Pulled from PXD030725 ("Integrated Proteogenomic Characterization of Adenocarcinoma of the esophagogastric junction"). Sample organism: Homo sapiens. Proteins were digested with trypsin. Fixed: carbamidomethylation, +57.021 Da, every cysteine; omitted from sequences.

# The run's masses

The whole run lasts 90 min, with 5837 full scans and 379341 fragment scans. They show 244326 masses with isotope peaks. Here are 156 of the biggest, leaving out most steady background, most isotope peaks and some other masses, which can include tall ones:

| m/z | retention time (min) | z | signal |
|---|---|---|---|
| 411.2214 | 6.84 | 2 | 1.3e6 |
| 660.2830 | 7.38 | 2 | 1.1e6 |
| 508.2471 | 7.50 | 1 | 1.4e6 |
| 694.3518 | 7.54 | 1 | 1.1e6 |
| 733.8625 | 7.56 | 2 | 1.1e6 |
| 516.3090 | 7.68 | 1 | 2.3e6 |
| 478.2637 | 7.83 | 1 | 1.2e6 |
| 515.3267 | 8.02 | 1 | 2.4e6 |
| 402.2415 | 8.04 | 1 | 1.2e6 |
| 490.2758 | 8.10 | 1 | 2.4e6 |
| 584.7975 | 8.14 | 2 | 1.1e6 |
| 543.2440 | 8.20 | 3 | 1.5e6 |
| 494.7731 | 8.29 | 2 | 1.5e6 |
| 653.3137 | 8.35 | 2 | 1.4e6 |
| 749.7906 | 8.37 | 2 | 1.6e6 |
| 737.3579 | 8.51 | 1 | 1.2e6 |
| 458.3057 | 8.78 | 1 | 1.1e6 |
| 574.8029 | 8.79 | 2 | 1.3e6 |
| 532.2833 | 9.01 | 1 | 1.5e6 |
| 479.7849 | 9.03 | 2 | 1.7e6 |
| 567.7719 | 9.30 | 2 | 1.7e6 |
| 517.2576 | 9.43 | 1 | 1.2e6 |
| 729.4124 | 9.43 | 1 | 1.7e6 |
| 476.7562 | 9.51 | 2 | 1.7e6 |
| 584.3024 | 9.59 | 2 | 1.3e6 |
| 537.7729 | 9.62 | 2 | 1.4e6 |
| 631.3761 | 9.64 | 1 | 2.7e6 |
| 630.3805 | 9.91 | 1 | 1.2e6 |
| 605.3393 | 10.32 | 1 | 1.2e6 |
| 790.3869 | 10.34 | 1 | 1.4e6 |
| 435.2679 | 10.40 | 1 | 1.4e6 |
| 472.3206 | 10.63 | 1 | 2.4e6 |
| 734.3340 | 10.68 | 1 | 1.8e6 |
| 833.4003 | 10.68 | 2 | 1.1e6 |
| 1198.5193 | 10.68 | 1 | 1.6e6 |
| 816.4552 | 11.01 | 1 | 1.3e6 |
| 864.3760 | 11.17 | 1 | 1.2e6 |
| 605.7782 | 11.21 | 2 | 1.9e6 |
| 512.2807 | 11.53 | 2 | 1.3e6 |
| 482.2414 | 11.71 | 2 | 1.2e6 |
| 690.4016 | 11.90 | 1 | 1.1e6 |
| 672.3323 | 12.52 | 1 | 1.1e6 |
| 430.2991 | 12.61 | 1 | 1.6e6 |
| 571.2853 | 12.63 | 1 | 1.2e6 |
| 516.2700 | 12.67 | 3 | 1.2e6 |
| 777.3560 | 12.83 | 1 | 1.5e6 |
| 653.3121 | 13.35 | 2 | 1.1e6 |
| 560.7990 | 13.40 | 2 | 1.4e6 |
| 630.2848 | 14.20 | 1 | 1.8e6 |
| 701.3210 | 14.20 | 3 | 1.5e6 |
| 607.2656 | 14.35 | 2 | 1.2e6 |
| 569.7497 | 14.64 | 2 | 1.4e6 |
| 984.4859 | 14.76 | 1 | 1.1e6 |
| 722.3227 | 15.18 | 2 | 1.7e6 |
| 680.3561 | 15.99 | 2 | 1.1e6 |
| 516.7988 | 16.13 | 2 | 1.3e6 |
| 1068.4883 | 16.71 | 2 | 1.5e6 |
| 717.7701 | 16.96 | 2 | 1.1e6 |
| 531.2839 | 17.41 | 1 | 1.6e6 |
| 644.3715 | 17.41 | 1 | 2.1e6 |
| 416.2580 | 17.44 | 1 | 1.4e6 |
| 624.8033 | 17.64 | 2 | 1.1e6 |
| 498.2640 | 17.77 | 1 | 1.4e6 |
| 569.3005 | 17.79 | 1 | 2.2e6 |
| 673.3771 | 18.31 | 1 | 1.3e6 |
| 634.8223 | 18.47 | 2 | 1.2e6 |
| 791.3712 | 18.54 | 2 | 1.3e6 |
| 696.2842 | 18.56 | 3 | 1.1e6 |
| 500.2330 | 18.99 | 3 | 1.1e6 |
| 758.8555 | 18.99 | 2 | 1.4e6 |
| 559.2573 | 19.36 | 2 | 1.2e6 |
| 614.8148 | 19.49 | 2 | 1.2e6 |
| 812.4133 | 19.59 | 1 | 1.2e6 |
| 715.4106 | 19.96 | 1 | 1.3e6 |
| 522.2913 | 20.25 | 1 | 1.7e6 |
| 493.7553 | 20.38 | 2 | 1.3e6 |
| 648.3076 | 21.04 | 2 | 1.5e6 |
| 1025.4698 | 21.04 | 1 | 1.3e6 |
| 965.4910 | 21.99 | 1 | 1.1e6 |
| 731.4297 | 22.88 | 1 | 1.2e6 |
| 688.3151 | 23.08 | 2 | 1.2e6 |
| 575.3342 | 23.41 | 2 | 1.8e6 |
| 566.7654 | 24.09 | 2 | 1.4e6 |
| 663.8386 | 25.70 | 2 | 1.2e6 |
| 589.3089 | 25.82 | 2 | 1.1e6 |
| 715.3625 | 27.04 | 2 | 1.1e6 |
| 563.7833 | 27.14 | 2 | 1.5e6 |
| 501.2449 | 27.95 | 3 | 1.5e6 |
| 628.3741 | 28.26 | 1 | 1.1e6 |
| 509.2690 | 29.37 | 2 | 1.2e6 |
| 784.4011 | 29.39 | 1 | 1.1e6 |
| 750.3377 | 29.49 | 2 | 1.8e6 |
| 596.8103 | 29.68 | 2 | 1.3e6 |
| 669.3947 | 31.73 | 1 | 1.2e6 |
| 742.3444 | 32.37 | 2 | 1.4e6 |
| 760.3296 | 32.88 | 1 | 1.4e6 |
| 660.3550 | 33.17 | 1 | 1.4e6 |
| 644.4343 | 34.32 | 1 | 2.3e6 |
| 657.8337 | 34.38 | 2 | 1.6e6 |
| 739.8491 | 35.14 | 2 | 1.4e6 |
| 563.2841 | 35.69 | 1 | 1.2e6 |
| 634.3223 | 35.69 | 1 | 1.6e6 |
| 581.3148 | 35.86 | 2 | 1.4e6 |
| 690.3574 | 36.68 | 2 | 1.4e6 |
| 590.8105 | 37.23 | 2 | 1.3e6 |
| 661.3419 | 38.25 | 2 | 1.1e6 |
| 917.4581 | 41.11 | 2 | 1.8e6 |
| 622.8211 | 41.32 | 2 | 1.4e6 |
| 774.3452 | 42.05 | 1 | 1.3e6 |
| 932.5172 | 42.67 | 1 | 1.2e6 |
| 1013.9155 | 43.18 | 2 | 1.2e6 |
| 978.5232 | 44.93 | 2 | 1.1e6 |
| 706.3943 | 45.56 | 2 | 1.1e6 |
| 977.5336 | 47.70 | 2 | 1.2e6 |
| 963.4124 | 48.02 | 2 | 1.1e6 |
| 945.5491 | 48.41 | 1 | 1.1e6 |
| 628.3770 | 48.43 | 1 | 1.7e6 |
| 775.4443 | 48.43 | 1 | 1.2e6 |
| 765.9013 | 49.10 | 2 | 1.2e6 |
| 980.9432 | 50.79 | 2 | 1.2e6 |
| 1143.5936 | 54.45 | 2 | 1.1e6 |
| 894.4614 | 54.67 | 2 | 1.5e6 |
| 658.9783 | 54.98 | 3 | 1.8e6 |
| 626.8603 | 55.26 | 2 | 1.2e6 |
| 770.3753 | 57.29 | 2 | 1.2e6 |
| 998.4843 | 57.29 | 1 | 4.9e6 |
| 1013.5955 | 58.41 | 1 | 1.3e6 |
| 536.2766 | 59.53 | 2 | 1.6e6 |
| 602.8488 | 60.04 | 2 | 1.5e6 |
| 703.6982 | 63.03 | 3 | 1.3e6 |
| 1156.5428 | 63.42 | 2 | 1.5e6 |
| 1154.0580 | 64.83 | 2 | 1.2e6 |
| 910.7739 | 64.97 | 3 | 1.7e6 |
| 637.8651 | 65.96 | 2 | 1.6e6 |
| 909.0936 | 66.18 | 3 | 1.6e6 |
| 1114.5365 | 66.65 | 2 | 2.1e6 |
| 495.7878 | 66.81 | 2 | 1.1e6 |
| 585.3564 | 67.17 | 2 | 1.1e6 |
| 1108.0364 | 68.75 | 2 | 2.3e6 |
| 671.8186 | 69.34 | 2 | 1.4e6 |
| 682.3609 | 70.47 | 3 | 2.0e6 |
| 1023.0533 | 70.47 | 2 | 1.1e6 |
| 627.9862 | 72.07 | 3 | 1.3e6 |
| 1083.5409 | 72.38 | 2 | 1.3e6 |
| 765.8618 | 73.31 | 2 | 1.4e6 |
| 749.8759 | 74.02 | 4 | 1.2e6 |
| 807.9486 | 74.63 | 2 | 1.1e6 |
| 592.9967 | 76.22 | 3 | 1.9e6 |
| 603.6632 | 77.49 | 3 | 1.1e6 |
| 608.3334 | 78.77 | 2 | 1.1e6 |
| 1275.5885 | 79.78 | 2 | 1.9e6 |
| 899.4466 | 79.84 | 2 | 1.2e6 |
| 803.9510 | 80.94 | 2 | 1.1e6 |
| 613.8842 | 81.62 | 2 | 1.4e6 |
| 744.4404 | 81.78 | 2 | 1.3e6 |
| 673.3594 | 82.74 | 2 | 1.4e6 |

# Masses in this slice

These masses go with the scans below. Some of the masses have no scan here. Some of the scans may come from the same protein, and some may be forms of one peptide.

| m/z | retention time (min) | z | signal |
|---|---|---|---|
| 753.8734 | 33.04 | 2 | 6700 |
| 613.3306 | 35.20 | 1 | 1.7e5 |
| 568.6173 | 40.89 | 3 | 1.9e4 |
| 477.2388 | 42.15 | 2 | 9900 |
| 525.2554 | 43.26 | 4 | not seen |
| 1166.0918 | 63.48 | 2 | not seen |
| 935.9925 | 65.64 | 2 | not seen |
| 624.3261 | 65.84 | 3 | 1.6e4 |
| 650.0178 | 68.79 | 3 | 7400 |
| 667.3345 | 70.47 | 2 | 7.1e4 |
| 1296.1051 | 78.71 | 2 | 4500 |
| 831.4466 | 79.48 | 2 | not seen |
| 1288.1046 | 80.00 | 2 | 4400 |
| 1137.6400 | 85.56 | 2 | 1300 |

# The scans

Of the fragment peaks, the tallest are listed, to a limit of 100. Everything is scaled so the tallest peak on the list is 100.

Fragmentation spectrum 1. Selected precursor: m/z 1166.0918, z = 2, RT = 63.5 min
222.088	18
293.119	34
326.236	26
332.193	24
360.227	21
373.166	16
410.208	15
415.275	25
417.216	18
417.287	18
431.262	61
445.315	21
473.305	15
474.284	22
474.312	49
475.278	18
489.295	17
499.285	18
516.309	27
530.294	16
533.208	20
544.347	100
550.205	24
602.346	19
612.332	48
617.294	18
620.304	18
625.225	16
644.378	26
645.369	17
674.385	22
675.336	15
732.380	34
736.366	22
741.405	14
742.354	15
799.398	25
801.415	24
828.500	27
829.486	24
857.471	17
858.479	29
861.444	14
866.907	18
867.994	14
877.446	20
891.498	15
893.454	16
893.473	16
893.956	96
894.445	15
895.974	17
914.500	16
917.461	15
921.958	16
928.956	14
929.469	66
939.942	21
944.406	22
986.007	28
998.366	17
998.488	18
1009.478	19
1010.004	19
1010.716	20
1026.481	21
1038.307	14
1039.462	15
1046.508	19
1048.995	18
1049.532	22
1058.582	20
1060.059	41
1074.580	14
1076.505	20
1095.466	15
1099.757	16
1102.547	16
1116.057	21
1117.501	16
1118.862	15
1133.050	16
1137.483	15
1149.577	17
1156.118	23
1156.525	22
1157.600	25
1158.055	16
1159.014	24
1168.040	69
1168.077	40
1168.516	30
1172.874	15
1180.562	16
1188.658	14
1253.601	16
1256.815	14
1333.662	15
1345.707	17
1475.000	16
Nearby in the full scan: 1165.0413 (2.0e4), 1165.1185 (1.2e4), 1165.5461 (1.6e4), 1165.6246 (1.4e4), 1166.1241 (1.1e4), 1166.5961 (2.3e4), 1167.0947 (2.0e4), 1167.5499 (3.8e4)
Proposed peptide: unassigned

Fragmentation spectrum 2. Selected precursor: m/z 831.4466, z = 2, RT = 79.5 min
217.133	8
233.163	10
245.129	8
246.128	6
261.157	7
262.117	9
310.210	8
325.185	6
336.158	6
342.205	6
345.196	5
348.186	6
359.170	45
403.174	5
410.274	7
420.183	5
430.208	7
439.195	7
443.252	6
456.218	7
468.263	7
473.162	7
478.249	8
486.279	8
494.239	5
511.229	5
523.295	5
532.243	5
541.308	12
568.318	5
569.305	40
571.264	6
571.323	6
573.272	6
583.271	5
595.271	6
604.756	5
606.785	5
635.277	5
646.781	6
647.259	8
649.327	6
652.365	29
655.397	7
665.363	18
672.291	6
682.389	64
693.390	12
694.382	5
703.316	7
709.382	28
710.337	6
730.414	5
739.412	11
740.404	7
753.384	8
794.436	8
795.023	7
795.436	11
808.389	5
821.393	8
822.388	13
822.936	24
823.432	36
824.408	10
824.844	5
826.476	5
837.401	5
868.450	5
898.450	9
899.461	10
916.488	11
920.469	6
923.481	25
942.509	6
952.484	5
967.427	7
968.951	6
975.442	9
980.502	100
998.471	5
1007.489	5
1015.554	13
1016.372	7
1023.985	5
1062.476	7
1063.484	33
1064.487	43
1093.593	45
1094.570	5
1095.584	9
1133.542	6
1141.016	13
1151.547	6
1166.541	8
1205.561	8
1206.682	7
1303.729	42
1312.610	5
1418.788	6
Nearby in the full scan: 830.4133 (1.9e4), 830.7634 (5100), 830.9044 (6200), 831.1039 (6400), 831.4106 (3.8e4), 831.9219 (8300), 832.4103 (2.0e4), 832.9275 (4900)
Proposed peptide: PFNPLLGETYELIR
Chance of being right: 99%
Source protein: Oxysterol-binding protein-related protein 2 (OSBPL2, Q9H1P3)
Ion assignments: y8 = 980.50 | b6 = 682.39 | y9 = 1093.59 | b3 = 359.17 | y11 = 1303.73 | b5 = 569.31 | precursor-NH3²⁺ iso1 = 823.43 | y11²⁺ = 652.37 | y12²⁺ = 709.38 | y7 = 923.48 | precursor-NH3²⁺ = 822.94 | b6-NH3 = 665.36 | y5 = 693.39 | a5 = 541.31 | b7 = 739.41 | internal FN = 262.12 | a2 = 217.13 | b2 = 245.13 | y6 = 794.44 | b4-NH3 = 439.20 | b4 = 456.22 | y10 = 1206.68 | internal NPL = 325.19 | b8 = 868.45 | b9-NH3 = 952.48

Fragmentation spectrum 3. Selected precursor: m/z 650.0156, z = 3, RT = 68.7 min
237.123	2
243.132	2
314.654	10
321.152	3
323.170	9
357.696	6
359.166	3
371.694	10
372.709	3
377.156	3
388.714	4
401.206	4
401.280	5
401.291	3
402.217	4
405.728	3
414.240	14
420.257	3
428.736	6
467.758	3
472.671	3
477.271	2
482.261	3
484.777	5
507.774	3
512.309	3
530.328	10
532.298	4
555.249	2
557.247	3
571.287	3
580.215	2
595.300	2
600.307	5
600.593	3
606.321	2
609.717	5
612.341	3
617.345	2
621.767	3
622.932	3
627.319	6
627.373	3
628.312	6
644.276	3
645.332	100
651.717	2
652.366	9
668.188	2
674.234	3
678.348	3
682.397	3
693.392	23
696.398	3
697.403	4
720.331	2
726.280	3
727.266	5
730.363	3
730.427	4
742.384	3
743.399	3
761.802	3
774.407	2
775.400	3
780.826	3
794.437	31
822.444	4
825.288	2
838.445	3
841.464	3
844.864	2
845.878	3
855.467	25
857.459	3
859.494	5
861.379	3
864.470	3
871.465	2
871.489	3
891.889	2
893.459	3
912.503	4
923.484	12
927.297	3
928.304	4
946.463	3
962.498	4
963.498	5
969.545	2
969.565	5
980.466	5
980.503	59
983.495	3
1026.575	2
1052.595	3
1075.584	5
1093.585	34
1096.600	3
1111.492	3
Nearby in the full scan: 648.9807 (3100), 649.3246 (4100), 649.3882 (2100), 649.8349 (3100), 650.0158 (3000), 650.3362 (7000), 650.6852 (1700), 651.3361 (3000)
Relative to scan 2, the neutral mass is about 286.15 Da heavier. Shared peaks include scan 2's y5, y6, y7, y8, y9 and y11²⁺. Shifted by that mass: scan 2's b3 to 645.33 (b6 here), b5 to 855.47 (b8 here).
Proposed peptide: TGKPFNPLLGETYELIR
Chance of being right: 99%
Source protein: Oxysterol-binding protein-related protein 2 (OSBPL2, Q9H1P3)
Ion assignments: b6 = 645.33 | y8 = 980.50 | y9 = 1093.59 | y6 = 794.44 | b8 = 855.47 | y5 = 693.39 | y7 = 923.48 | b7²⁺ = 371.69 | y4 = 530.33 | b6-NH3²⁺ = 314.65 | y11²⁺ = 652.37 | b6²⁺ = 323.17 | b6-H2O = 627.32 | b6-NH3 = 628.31 | y9-H2O = 1075.58 | b9²⁺ = 484.78 | y8-H2O = 962.50 | y14-H2O²⁺ = 822.44 | y6-H2O²⁺ = 388.71 | b7 = 742.38 | b8-NH3 = 838.45 | y3 = 401.29 | y13-NH3²⁺ = 774.41 | internal EL = 243.13

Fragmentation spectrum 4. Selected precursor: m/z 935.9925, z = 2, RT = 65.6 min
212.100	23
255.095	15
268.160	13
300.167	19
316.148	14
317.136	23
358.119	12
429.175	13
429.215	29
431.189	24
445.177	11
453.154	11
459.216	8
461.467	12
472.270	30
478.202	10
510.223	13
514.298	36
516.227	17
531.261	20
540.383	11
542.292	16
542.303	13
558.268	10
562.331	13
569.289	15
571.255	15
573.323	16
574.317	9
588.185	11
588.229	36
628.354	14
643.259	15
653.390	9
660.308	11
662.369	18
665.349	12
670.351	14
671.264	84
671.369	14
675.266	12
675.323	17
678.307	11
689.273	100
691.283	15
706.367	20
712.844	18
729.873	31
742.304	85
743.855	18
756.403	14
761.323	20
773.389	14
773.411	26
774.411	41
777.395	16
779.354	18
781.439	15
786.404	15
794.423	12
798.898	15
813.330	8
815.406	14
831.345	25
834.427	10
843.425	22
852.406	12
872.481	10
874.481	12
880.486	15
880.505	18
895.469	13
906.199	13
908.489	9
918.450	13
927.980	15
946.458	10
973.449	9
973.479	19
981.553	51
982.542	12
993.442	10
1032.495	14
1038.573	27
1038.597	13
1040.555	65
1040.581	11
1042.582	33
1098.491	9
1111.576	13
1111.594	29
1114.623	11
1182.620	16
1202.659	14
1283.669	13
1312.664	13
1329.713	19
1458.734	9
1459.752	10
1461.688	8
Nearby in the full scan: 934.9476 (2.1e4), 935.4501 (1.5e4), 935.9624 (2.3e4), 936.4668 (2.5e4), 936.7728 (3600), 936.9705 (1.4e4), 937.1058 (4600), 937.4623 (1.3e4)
Proposed peptide: LWIEQYGTVEILNHR
Chance of being right: 99%
Source protein: Oxysterol-binding protein-related protein 2 (OSBPL2, Q9H1P3)
Ion assignments: y8 = 981.55 | y12²⁺ = 729.87 | y9 = 1038.57 | y11 = 1329.71 | b2 = 300.17 | b8-H2O = 973.48 | y7 = 880.51 | b4 = 542.29 | y13-H2O²⁺ = 777.40 | y6 = 781.44 | y13²⁺ = 786.40 | b5 = 670.35 | b6-H2O = 815.41 | y11-NH3 = 1312.66 | y11²⁺ = 665.35 | y12 = 1458.73

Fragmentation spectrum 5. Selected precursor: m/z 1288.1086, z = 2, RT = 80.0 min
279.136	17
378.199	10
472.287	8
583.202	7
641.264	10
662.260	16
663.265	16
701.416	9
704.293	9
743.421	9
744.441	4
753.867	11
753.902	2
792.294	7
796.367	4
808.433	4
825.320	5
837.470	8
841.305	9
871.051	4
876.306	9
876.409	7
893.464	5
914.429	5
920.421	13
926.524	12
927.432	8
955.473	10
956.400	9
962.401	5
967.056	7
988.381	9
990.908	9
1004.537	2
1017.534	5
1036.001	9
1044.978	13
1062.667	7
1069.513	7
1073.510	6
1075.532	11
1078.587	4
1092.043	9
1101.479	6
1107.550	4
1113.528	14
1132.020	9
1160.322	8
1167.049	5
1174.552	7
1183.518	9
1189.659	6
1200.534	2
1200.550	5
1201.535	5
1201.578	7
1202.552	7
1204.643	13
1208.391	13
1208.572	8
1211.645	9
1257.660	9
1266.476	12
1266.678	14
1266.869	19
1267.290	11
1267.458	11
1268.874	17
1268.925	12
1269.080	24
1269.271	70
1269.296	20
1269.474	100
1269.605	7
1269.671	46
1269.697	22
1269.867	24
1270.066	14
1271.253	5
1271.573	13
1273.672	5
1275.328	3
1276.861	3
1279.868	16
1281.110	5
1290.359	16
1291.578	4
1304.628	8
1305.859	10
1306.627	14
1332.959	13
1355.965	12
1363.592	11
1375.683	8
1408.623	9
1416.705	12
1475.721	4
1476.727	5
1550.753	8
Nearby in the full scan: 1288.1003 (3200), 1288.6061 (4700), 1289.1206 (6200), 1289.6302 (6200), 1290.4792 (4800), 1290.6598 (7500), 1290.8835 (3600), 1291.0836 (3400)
Proposed peptide: MLCEQYYLVAPELEVEEFNAK
Chance of being right: 90%
Source protein: [Pyruvate dehydrogenase (acetyl-transferring)] kinase isozyme 3, mitochondrial (PDK3, Q15120)
Ion assignments: b5 = 662.26 | b10 = 1271.57 | b7 = 988.38 | b9-NH3 = 1183.52 | y11 = 1304.63 | y12 = 1375.68 | b8 = 1101.48 | b9 = 1200.55 | b6 = 825.32

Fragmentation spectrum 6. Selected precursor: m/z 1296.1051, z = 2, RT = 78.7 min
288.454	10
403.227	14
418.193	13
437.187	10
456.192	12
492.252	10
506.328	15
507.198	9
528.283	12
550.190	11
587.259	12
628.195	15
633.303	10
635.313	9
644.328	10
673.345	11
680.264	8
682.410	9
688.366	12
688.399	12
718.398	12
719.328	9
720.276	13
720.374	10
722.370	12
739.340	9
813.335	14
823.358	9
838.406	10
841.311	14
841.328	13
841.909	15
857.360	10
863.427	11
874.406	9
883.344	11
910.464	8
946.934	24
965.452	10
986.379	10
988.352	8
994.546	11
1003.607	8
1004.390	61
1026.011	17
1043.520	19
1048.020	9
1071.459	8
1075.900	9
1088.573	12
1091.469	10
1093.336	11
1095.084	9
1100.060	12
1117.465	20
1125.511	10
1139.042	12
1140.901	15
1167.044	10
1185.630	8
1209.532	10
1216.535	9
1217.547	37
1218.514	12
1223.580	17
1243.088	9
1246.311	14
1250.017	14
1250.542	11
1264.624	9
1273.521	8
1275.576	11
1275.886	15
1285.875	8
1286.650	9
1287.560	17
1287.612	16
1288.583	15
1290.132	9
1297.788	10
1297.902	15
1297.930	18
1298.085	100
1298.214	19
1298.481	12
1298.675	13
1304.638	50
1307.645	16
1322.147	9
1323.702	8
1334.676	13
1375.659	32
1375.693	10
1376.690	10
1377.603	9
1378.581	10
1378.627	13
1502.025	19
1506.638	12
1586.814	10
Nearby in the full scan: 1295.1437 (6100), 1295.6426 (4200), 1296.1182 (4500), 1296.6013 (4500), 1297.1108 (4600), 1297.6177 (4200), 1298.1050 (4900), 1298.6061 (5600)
Compared with scan 5, the neutral mass is about 15.99 Da heavier. Recurring here: scan 5's y11 and y12. Shifted by that mass: scan 5's b6 to 841.33, b7 to 1004.39, b8 to 1117.47, b9 to 1216.54, b10 to 1287.56.
Proposed peptide: M[Oxidation]LCEQYYLVAPELEVEEFNAK
Chance of being right: 90%
Source protein: [Pyruvate dehydrogenase (acetyl-transferring)] kinase isozyme 3, mitochondrial (PDK3, Q15120)
Ion assignments: b7 = 1004.39 | y11 = 1304.64 | y12 = 1375.66 | b8 = 1117.47 | b10-CH4SO = 1223.58 | b10 = 1287.56 | precursor-NH3²⁺ = 1287.61 | b6 = 841.33 | b4 = 550.19 | b7-H2O = 986.38 | y8 = 965.45 | y6-H2O = 719.33 | b9 = 1216.54 | y11-H2O = 1286.65

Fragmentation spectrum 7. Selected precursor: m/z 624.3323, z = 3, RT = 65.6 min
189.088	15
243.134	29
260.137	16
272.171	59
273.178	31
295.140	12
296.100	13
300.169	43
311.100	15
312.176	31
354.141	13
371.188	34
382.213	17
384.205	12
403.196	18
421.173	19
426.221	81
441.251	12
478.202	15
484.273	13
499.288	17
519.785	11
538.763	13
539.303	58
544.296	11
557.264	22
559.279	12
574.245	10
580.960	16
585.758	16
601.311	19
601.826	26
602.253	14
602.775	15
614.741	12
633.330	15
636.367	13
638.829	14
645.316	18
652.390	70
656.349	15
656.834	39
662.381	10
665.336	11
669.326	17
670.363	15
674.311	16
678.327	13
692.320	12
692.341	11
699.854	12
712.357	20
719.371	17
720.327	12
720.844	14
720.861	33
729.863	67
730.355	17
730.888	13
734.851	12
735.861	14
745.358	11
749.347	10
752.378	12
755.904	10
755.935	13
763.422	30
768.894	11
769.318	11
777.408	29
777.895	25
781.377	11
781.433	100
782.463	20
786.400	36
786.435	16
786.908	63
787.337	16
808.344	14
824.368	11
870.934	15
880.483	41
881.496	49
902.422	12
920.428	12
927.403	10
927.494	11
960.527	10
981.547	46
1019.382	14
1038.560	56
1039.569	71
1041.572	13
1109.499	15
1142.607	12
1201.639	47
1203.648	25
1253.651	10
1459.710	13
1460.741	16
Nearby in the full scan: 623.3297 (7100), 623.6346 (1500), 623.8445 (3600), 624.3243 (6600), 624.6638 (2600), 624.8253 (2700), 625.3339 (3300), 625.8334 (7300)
Same neutral mass as scan 4, at another charge and at about the same time. Recurring here: that scan's b2, b5, y6, y8, y9, y11²⁺, y12²⁺ and y13²⁺.
Proposed peptide: LWIEQYGTVEILNHR
Chance of being right: 99%
Source protein: Oxysterol-binding protein-related protein 2 (OSBPL2, Q9H1P3)
Ion assignments: y6 = 781.43 | y3 = 426.22 | y9 iso1 = 1039.57 | y5 = 652.39 | y12²⁺ = 729.86 | y13²⁺ iso1 = 786.91 | a2 = 272.17 | y4 = 539.30 | y9 = 1038.56 | y10 = 1201.64 | y8 = 981.55 | b2 = 300.17 | y7 = 880.48 | y11-NH3²⁺ = 656.83 | y13²⁺ = 786.40 | internal IEQ = 371.19 | y12-H2O²⁺ = 720.86 | y2 = 312.18 | y6-H2O = 763.42 | internal IE = 243.13 | y13-H2O²⁺ = 777.41 | y13-NH3²⁺ = 777.90 | internal EQY = 421.17 | y10²⁺ = 601.31 | y6-H2O²⁺ = 382.21 | b5 = 670.36 | y14-NH3²⁺ = 870.93 | y11-H2O²⁺ = 656.35 | y11²⁺ = 665.34 | y9²⁺ = 519.79

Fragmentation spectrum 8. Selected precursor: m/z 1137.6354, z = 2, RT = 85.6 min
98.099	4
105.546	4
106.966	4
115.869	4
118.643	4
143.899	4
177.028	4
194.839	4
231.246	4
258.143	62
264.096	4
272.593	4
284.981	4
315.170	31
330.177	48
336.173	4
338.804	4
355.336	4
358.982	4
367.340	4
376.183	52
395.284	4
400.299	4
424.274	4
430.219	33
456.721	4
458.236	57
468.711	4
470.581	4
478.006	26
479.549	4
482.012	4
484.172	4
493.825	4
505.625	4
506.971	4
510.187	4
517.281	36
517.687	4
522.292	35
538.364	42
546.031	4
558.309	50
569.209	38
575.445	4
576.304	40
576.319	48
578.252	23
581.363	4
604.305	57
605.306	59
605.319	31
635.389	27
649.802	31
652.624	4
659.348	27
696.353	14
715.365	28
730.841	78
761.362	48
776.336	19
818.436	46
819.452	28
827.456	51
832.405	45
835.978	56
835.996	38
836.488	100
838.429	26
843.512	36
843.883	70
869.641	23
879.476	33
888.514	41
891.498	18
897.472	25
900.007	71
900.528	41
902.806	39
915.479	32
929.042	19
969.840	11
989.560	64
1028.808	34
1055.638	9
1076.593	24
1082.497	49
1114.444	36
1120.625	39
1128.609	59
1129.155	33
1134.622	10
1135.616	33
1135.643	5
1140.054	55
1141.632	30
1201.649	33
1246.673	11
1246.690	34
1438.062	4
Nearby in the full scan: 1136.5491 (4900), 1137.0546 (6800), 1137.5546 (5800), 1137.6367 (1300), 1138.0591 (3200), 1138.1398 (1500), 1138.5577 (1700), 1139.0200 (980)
Proposed peptide: SLFAGQPLTILGSTGPVLVFEK
Chance of being right: 70%
Source protein: Sodium bicarbonate cotransporter 3 (SLC4A7, Q9Y6M7), if the peptide is right
Ion assignments: y17²⁺ = 900.01 | y9 = 989.56 | y2-H2O = 258.14 | precursor-H2O²⁺ = 1128.61 | b5-H2O = 458.24 | b6 = 604.31 | internal VFE = 376.18 | y16-NH3²⁺ = 827.46 | y11-H2O²⁺ = 558.31 | b3-H2O = 330.18 | y8 = 888.51 | y16²⁺ = 836.00 | y4 = 522.29 | y12 = 1246.69 | b9 = 915.48 | y5 = 635.39 | b9-H2O = 897.47 | y10 = 1076.59 | y17-NH3²⁺ = 891.50

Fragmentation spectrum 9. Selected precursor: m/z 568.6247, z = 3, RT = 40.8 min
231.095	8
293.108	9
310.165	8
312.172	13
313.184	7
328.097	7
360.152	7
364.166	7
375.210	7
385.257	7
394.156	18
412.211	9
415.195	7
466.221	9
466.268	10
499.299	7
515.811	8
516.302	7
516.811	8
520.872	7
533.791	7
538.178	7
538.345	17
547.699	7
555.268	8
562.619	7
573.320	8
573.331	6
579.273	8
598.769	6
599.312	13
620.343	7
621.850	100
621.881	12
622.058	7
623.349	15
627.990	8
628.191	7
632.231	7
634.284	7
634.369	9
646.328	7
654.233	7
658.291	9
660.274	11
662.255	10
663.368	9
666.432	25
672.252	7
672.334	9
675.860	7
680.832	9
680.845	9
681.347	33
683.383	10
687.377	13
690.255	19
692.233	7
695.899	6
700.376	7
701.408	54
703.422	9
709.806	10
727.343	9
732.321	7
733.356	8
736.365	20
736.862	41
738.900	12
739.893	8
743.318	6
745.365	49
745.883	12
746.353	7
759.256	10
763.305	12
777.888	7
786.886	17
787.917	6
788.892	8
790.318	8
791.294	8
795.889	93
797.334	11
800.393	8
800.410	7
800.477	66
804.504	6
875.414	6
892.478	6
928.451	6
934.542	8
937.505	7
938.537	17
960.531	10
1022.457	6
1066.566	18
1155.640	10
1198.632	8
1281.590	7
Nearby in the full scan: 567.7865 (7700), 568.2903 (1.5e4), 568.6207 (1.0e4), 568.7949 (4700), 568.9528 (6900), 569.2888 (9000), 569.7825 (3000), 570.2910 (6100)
Proposed peptide: ITEYMEHVYLIHR
Chance of being right: 99%
Source protein: Oxysterol-binding protein-related protein 2 (OSBPL2, Q9H1P3)
Ion assignments: y12²⁺ = 795.89 | y6 = 800.48 | y5 = 701.41 | y11²⁺ = 745.37 | y11-H2O²⁺ = 736.37 | y12-H2O²⁺ = 786.89 | y4 = 538.35 | y9²⁺ = 599.31 | y10-NH3²⁺ = 672.33 | y10²⁺ = 680.85 | precursor-H2O³⁺ = 562.62 | y8²⁺ = 533.79

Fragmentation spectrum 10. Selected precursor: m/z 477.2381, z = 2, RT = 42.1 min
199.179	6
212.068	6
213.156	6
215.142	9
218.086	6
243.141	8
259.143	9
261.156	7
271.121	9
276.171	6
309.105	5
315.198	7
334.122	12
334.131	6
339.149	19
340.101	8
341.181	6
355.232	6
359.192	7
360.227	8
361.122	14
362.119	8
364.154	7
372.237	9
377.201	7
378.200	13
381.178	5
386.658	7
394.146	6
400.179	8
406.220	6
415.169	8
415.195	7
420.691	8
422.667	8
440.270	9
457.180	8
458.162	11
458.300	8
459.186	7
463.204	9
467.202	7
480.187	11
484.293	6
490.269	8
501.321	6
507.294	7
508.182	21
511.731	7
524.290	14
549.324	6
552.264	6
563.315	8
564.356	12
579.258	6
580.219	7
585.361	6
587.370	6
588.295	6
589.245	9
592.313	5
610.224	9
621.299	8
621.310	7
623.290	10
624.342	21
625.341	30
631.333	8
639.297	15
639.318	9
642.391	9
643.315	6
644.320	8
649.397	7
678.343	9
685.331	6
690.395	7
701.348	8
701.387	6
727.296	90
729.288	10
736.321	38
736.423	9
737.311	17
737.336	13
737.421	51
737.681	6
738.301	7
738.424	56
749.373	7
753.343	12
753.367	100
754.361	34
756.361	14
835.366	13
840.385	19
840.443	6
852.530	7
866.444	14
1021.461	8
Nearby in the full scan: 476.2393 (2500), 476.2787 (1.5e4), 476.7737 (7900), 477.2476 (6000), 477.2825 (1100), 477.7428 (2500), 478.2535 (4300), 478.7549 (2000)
Proposed peptide: no peptide assigned

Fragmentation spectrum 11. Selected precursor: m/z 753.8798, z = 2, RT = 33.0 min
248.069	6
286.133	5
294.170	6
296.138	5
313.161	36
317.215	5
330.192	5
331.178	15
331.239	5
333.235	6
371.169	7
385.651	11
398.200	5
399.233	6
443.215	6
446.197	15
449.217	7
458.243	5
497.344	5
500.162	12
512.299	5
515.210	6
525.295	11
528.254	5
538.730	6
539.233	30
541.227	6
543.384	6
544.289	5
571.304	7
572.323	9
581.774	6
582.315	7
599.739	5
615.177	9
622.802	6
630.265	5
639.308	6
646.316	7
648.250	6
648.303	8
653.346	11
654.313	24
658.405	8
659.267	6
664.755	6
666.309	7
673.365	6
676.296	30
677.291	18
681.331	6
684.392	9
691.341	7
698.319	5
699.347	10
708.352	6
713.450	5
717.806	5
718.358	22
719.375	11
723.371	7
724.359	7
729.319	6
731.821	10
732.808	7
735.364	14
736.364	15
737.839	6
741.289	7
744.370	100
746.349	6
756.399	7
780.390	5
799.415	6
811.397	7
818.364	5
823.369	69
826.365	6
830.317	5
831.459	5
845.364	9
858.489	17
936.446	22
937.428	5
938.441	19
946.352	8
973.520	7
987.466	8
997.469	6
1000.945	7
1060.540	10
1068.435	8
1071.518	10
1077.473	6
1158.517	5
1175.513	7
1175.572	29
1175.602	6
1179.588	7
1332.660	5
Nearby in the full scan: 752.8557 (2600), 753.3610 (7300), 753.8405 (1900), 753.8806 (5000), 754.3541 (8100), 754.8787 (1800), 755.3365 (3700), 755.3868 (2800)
Proposed peptide: AKEELIFHCGFR
Chance of being right: 99%
Source protein: Pre-rRNA-processing protein TSR1 homolog (TSR1, Q2NL82)
Ion assignments: y6 = 823.37 | y5 = 676.30 | y4 = 539.23 | y10²⁺ = 654.31 | y7 = 936.45 | y11²⁺ = 718.36 | b6 = 684.39 | b5 = 571.30 | y5-NH3 = 659.27 | b7 = 831.46

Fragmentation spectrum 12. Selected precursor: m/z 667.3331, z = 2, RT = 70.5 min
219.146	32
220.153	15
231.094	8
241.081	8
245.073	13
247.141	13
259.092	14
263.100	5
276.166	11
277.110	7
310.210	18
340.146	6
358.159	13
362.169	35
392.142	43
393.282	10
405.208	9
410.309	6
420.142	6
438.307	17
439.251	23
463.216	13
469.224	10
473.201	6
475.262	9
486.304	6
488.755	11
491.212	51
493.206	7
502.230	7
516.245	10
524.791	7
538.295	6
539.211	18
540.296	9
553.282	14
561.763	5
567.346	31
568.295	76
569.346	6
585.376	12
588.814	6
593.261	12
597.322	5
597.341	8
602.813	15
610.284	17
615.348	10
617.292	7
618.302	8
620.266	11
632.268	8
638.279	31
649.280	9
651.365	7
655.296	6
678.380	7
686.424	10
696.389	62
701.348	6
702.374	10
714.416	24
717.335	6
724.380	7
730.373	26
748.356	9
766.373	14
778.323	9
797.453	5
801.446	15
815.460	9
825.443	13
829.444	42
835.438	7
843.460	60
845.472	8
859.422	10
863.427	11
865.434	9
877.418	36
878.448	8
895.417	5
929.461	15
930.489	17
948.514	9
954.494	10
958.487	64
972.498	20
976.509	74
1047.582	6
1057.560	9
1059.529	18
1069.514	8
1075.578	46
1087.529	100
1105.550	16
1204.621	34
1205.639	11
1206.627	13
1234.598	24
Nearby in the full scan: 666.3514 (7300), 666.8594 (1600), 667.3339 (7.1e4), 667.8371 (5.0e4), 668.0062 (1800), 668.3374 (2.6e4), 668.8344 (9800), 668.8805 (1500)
Proposed peptide: unassigned

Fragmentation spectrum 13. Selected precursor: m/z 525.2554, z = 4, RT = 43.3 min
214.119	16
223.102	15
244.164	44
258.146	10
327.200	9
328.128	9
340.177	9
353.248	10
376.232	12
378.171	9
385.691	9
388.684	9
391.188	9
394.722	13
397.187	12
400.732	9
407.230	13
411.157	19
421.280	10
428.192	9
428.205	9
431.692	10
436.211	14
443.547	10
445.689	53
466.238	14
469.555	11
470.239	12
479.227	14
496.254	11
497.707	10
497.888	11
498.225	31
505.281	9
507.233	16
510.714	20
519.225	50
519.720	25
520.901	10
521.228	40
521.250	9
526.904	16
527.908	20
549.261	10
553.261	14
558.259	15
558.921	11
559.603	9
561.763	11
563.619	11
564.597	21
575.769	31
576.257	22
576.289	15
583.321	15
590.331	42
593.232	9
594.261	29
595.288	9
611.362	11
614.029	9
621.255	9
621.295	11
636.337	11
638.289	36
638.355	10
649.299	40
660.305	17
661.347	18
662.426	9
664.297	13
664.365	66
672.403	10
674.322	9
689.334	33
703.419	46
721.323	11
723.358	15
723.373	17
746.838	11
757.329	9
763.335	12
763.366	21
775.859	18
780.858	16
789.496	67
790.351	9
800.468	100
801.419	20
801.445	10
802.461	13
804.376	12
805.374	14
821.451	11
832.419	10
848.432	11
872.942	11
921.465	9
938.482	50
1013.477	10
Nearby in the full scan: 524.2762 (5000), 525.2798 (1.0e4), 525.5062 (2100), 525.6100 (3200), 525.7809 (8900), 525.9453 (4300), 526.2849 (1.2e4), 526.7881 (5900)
Proposed peptide: HSEGLNHDFLFHGSIYPK
Chance of being right: 99%
Source protein: Oxysterol-binding protein-related protein 2 (OSBPL2, Q9H1P3)
Ion assignments: y6 = 664.37 | b8²⁺ = 445.69 | b9²⁺ = 519.23 | y2 = 244.16 | b11²⁺ = 649.30 | b6 = 638.29 | b10²⁺ = 575.77 | b15³⁺ = 564.60 | b9-NH3²⁺ = 510.71 | y7 = 801.42 | b4 = 411.16 | b14³⁺ = 526.90 | b14-H2O²⁺ = 780.86 | y8-NH3²⁺ = 466.24 | y3 = 407.23 | y15²⁺ = 872.94 | b13³⁺ = 497.89 | internal GSI = 258.15 | b6-NH3 = 621.26 | b7-H2O = 757.33

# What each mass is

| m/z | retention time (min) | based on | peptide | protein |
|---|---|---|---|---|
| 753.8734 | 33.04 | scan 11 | AKEELIFHCGFR | TSR1 |
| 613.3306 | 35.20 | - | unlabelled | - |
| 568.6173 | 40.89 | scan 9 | ITEYMEHVYLIHR | OSBPL2 |
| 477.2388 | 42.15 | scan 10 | unlabelled | - |
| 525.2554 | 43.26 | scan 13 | HSEGLNHDFLFHGSIYPK | OSBPL2 |
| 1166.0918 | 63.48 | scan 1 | unlabelled | - |
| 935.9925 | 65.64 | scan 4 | LWIEQYGTVEILNHR | OSBPL2 |
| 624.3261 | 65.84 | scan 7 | LWIEQYGTVEILNHR | OSBPL2 |
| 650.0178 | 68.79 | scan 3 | TGKPFNPLLGETYELIR | OSBPL2 |
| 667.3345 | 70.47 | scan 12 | unlabelled | - |
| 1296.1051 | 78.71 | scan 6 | M[Oxidation]LCEQYYLVAPELEVEEFNAK | PDK3 |
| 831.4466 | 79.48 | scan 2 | PFNPLLGETYELIR | OSBPL2 |
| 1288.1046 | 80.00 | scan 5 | MLCEQYYLVAPELEVEEFNAK | PDK3 |
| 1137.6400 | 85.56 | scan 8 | SLFAGQPLTILGSTGPVLVFEK (uncertain) | SLC4A7, if the peptide is right |

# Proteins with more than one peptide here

- Scans 2, 3, 4, 7, 9 and 13: 5 peptides of Oxysterol-binding protein-related protein 2 (OSBPL2, Q9H1P3). These scans cover residues 107-119, 148-164, 186-203 and 247-261 of its 480 residues.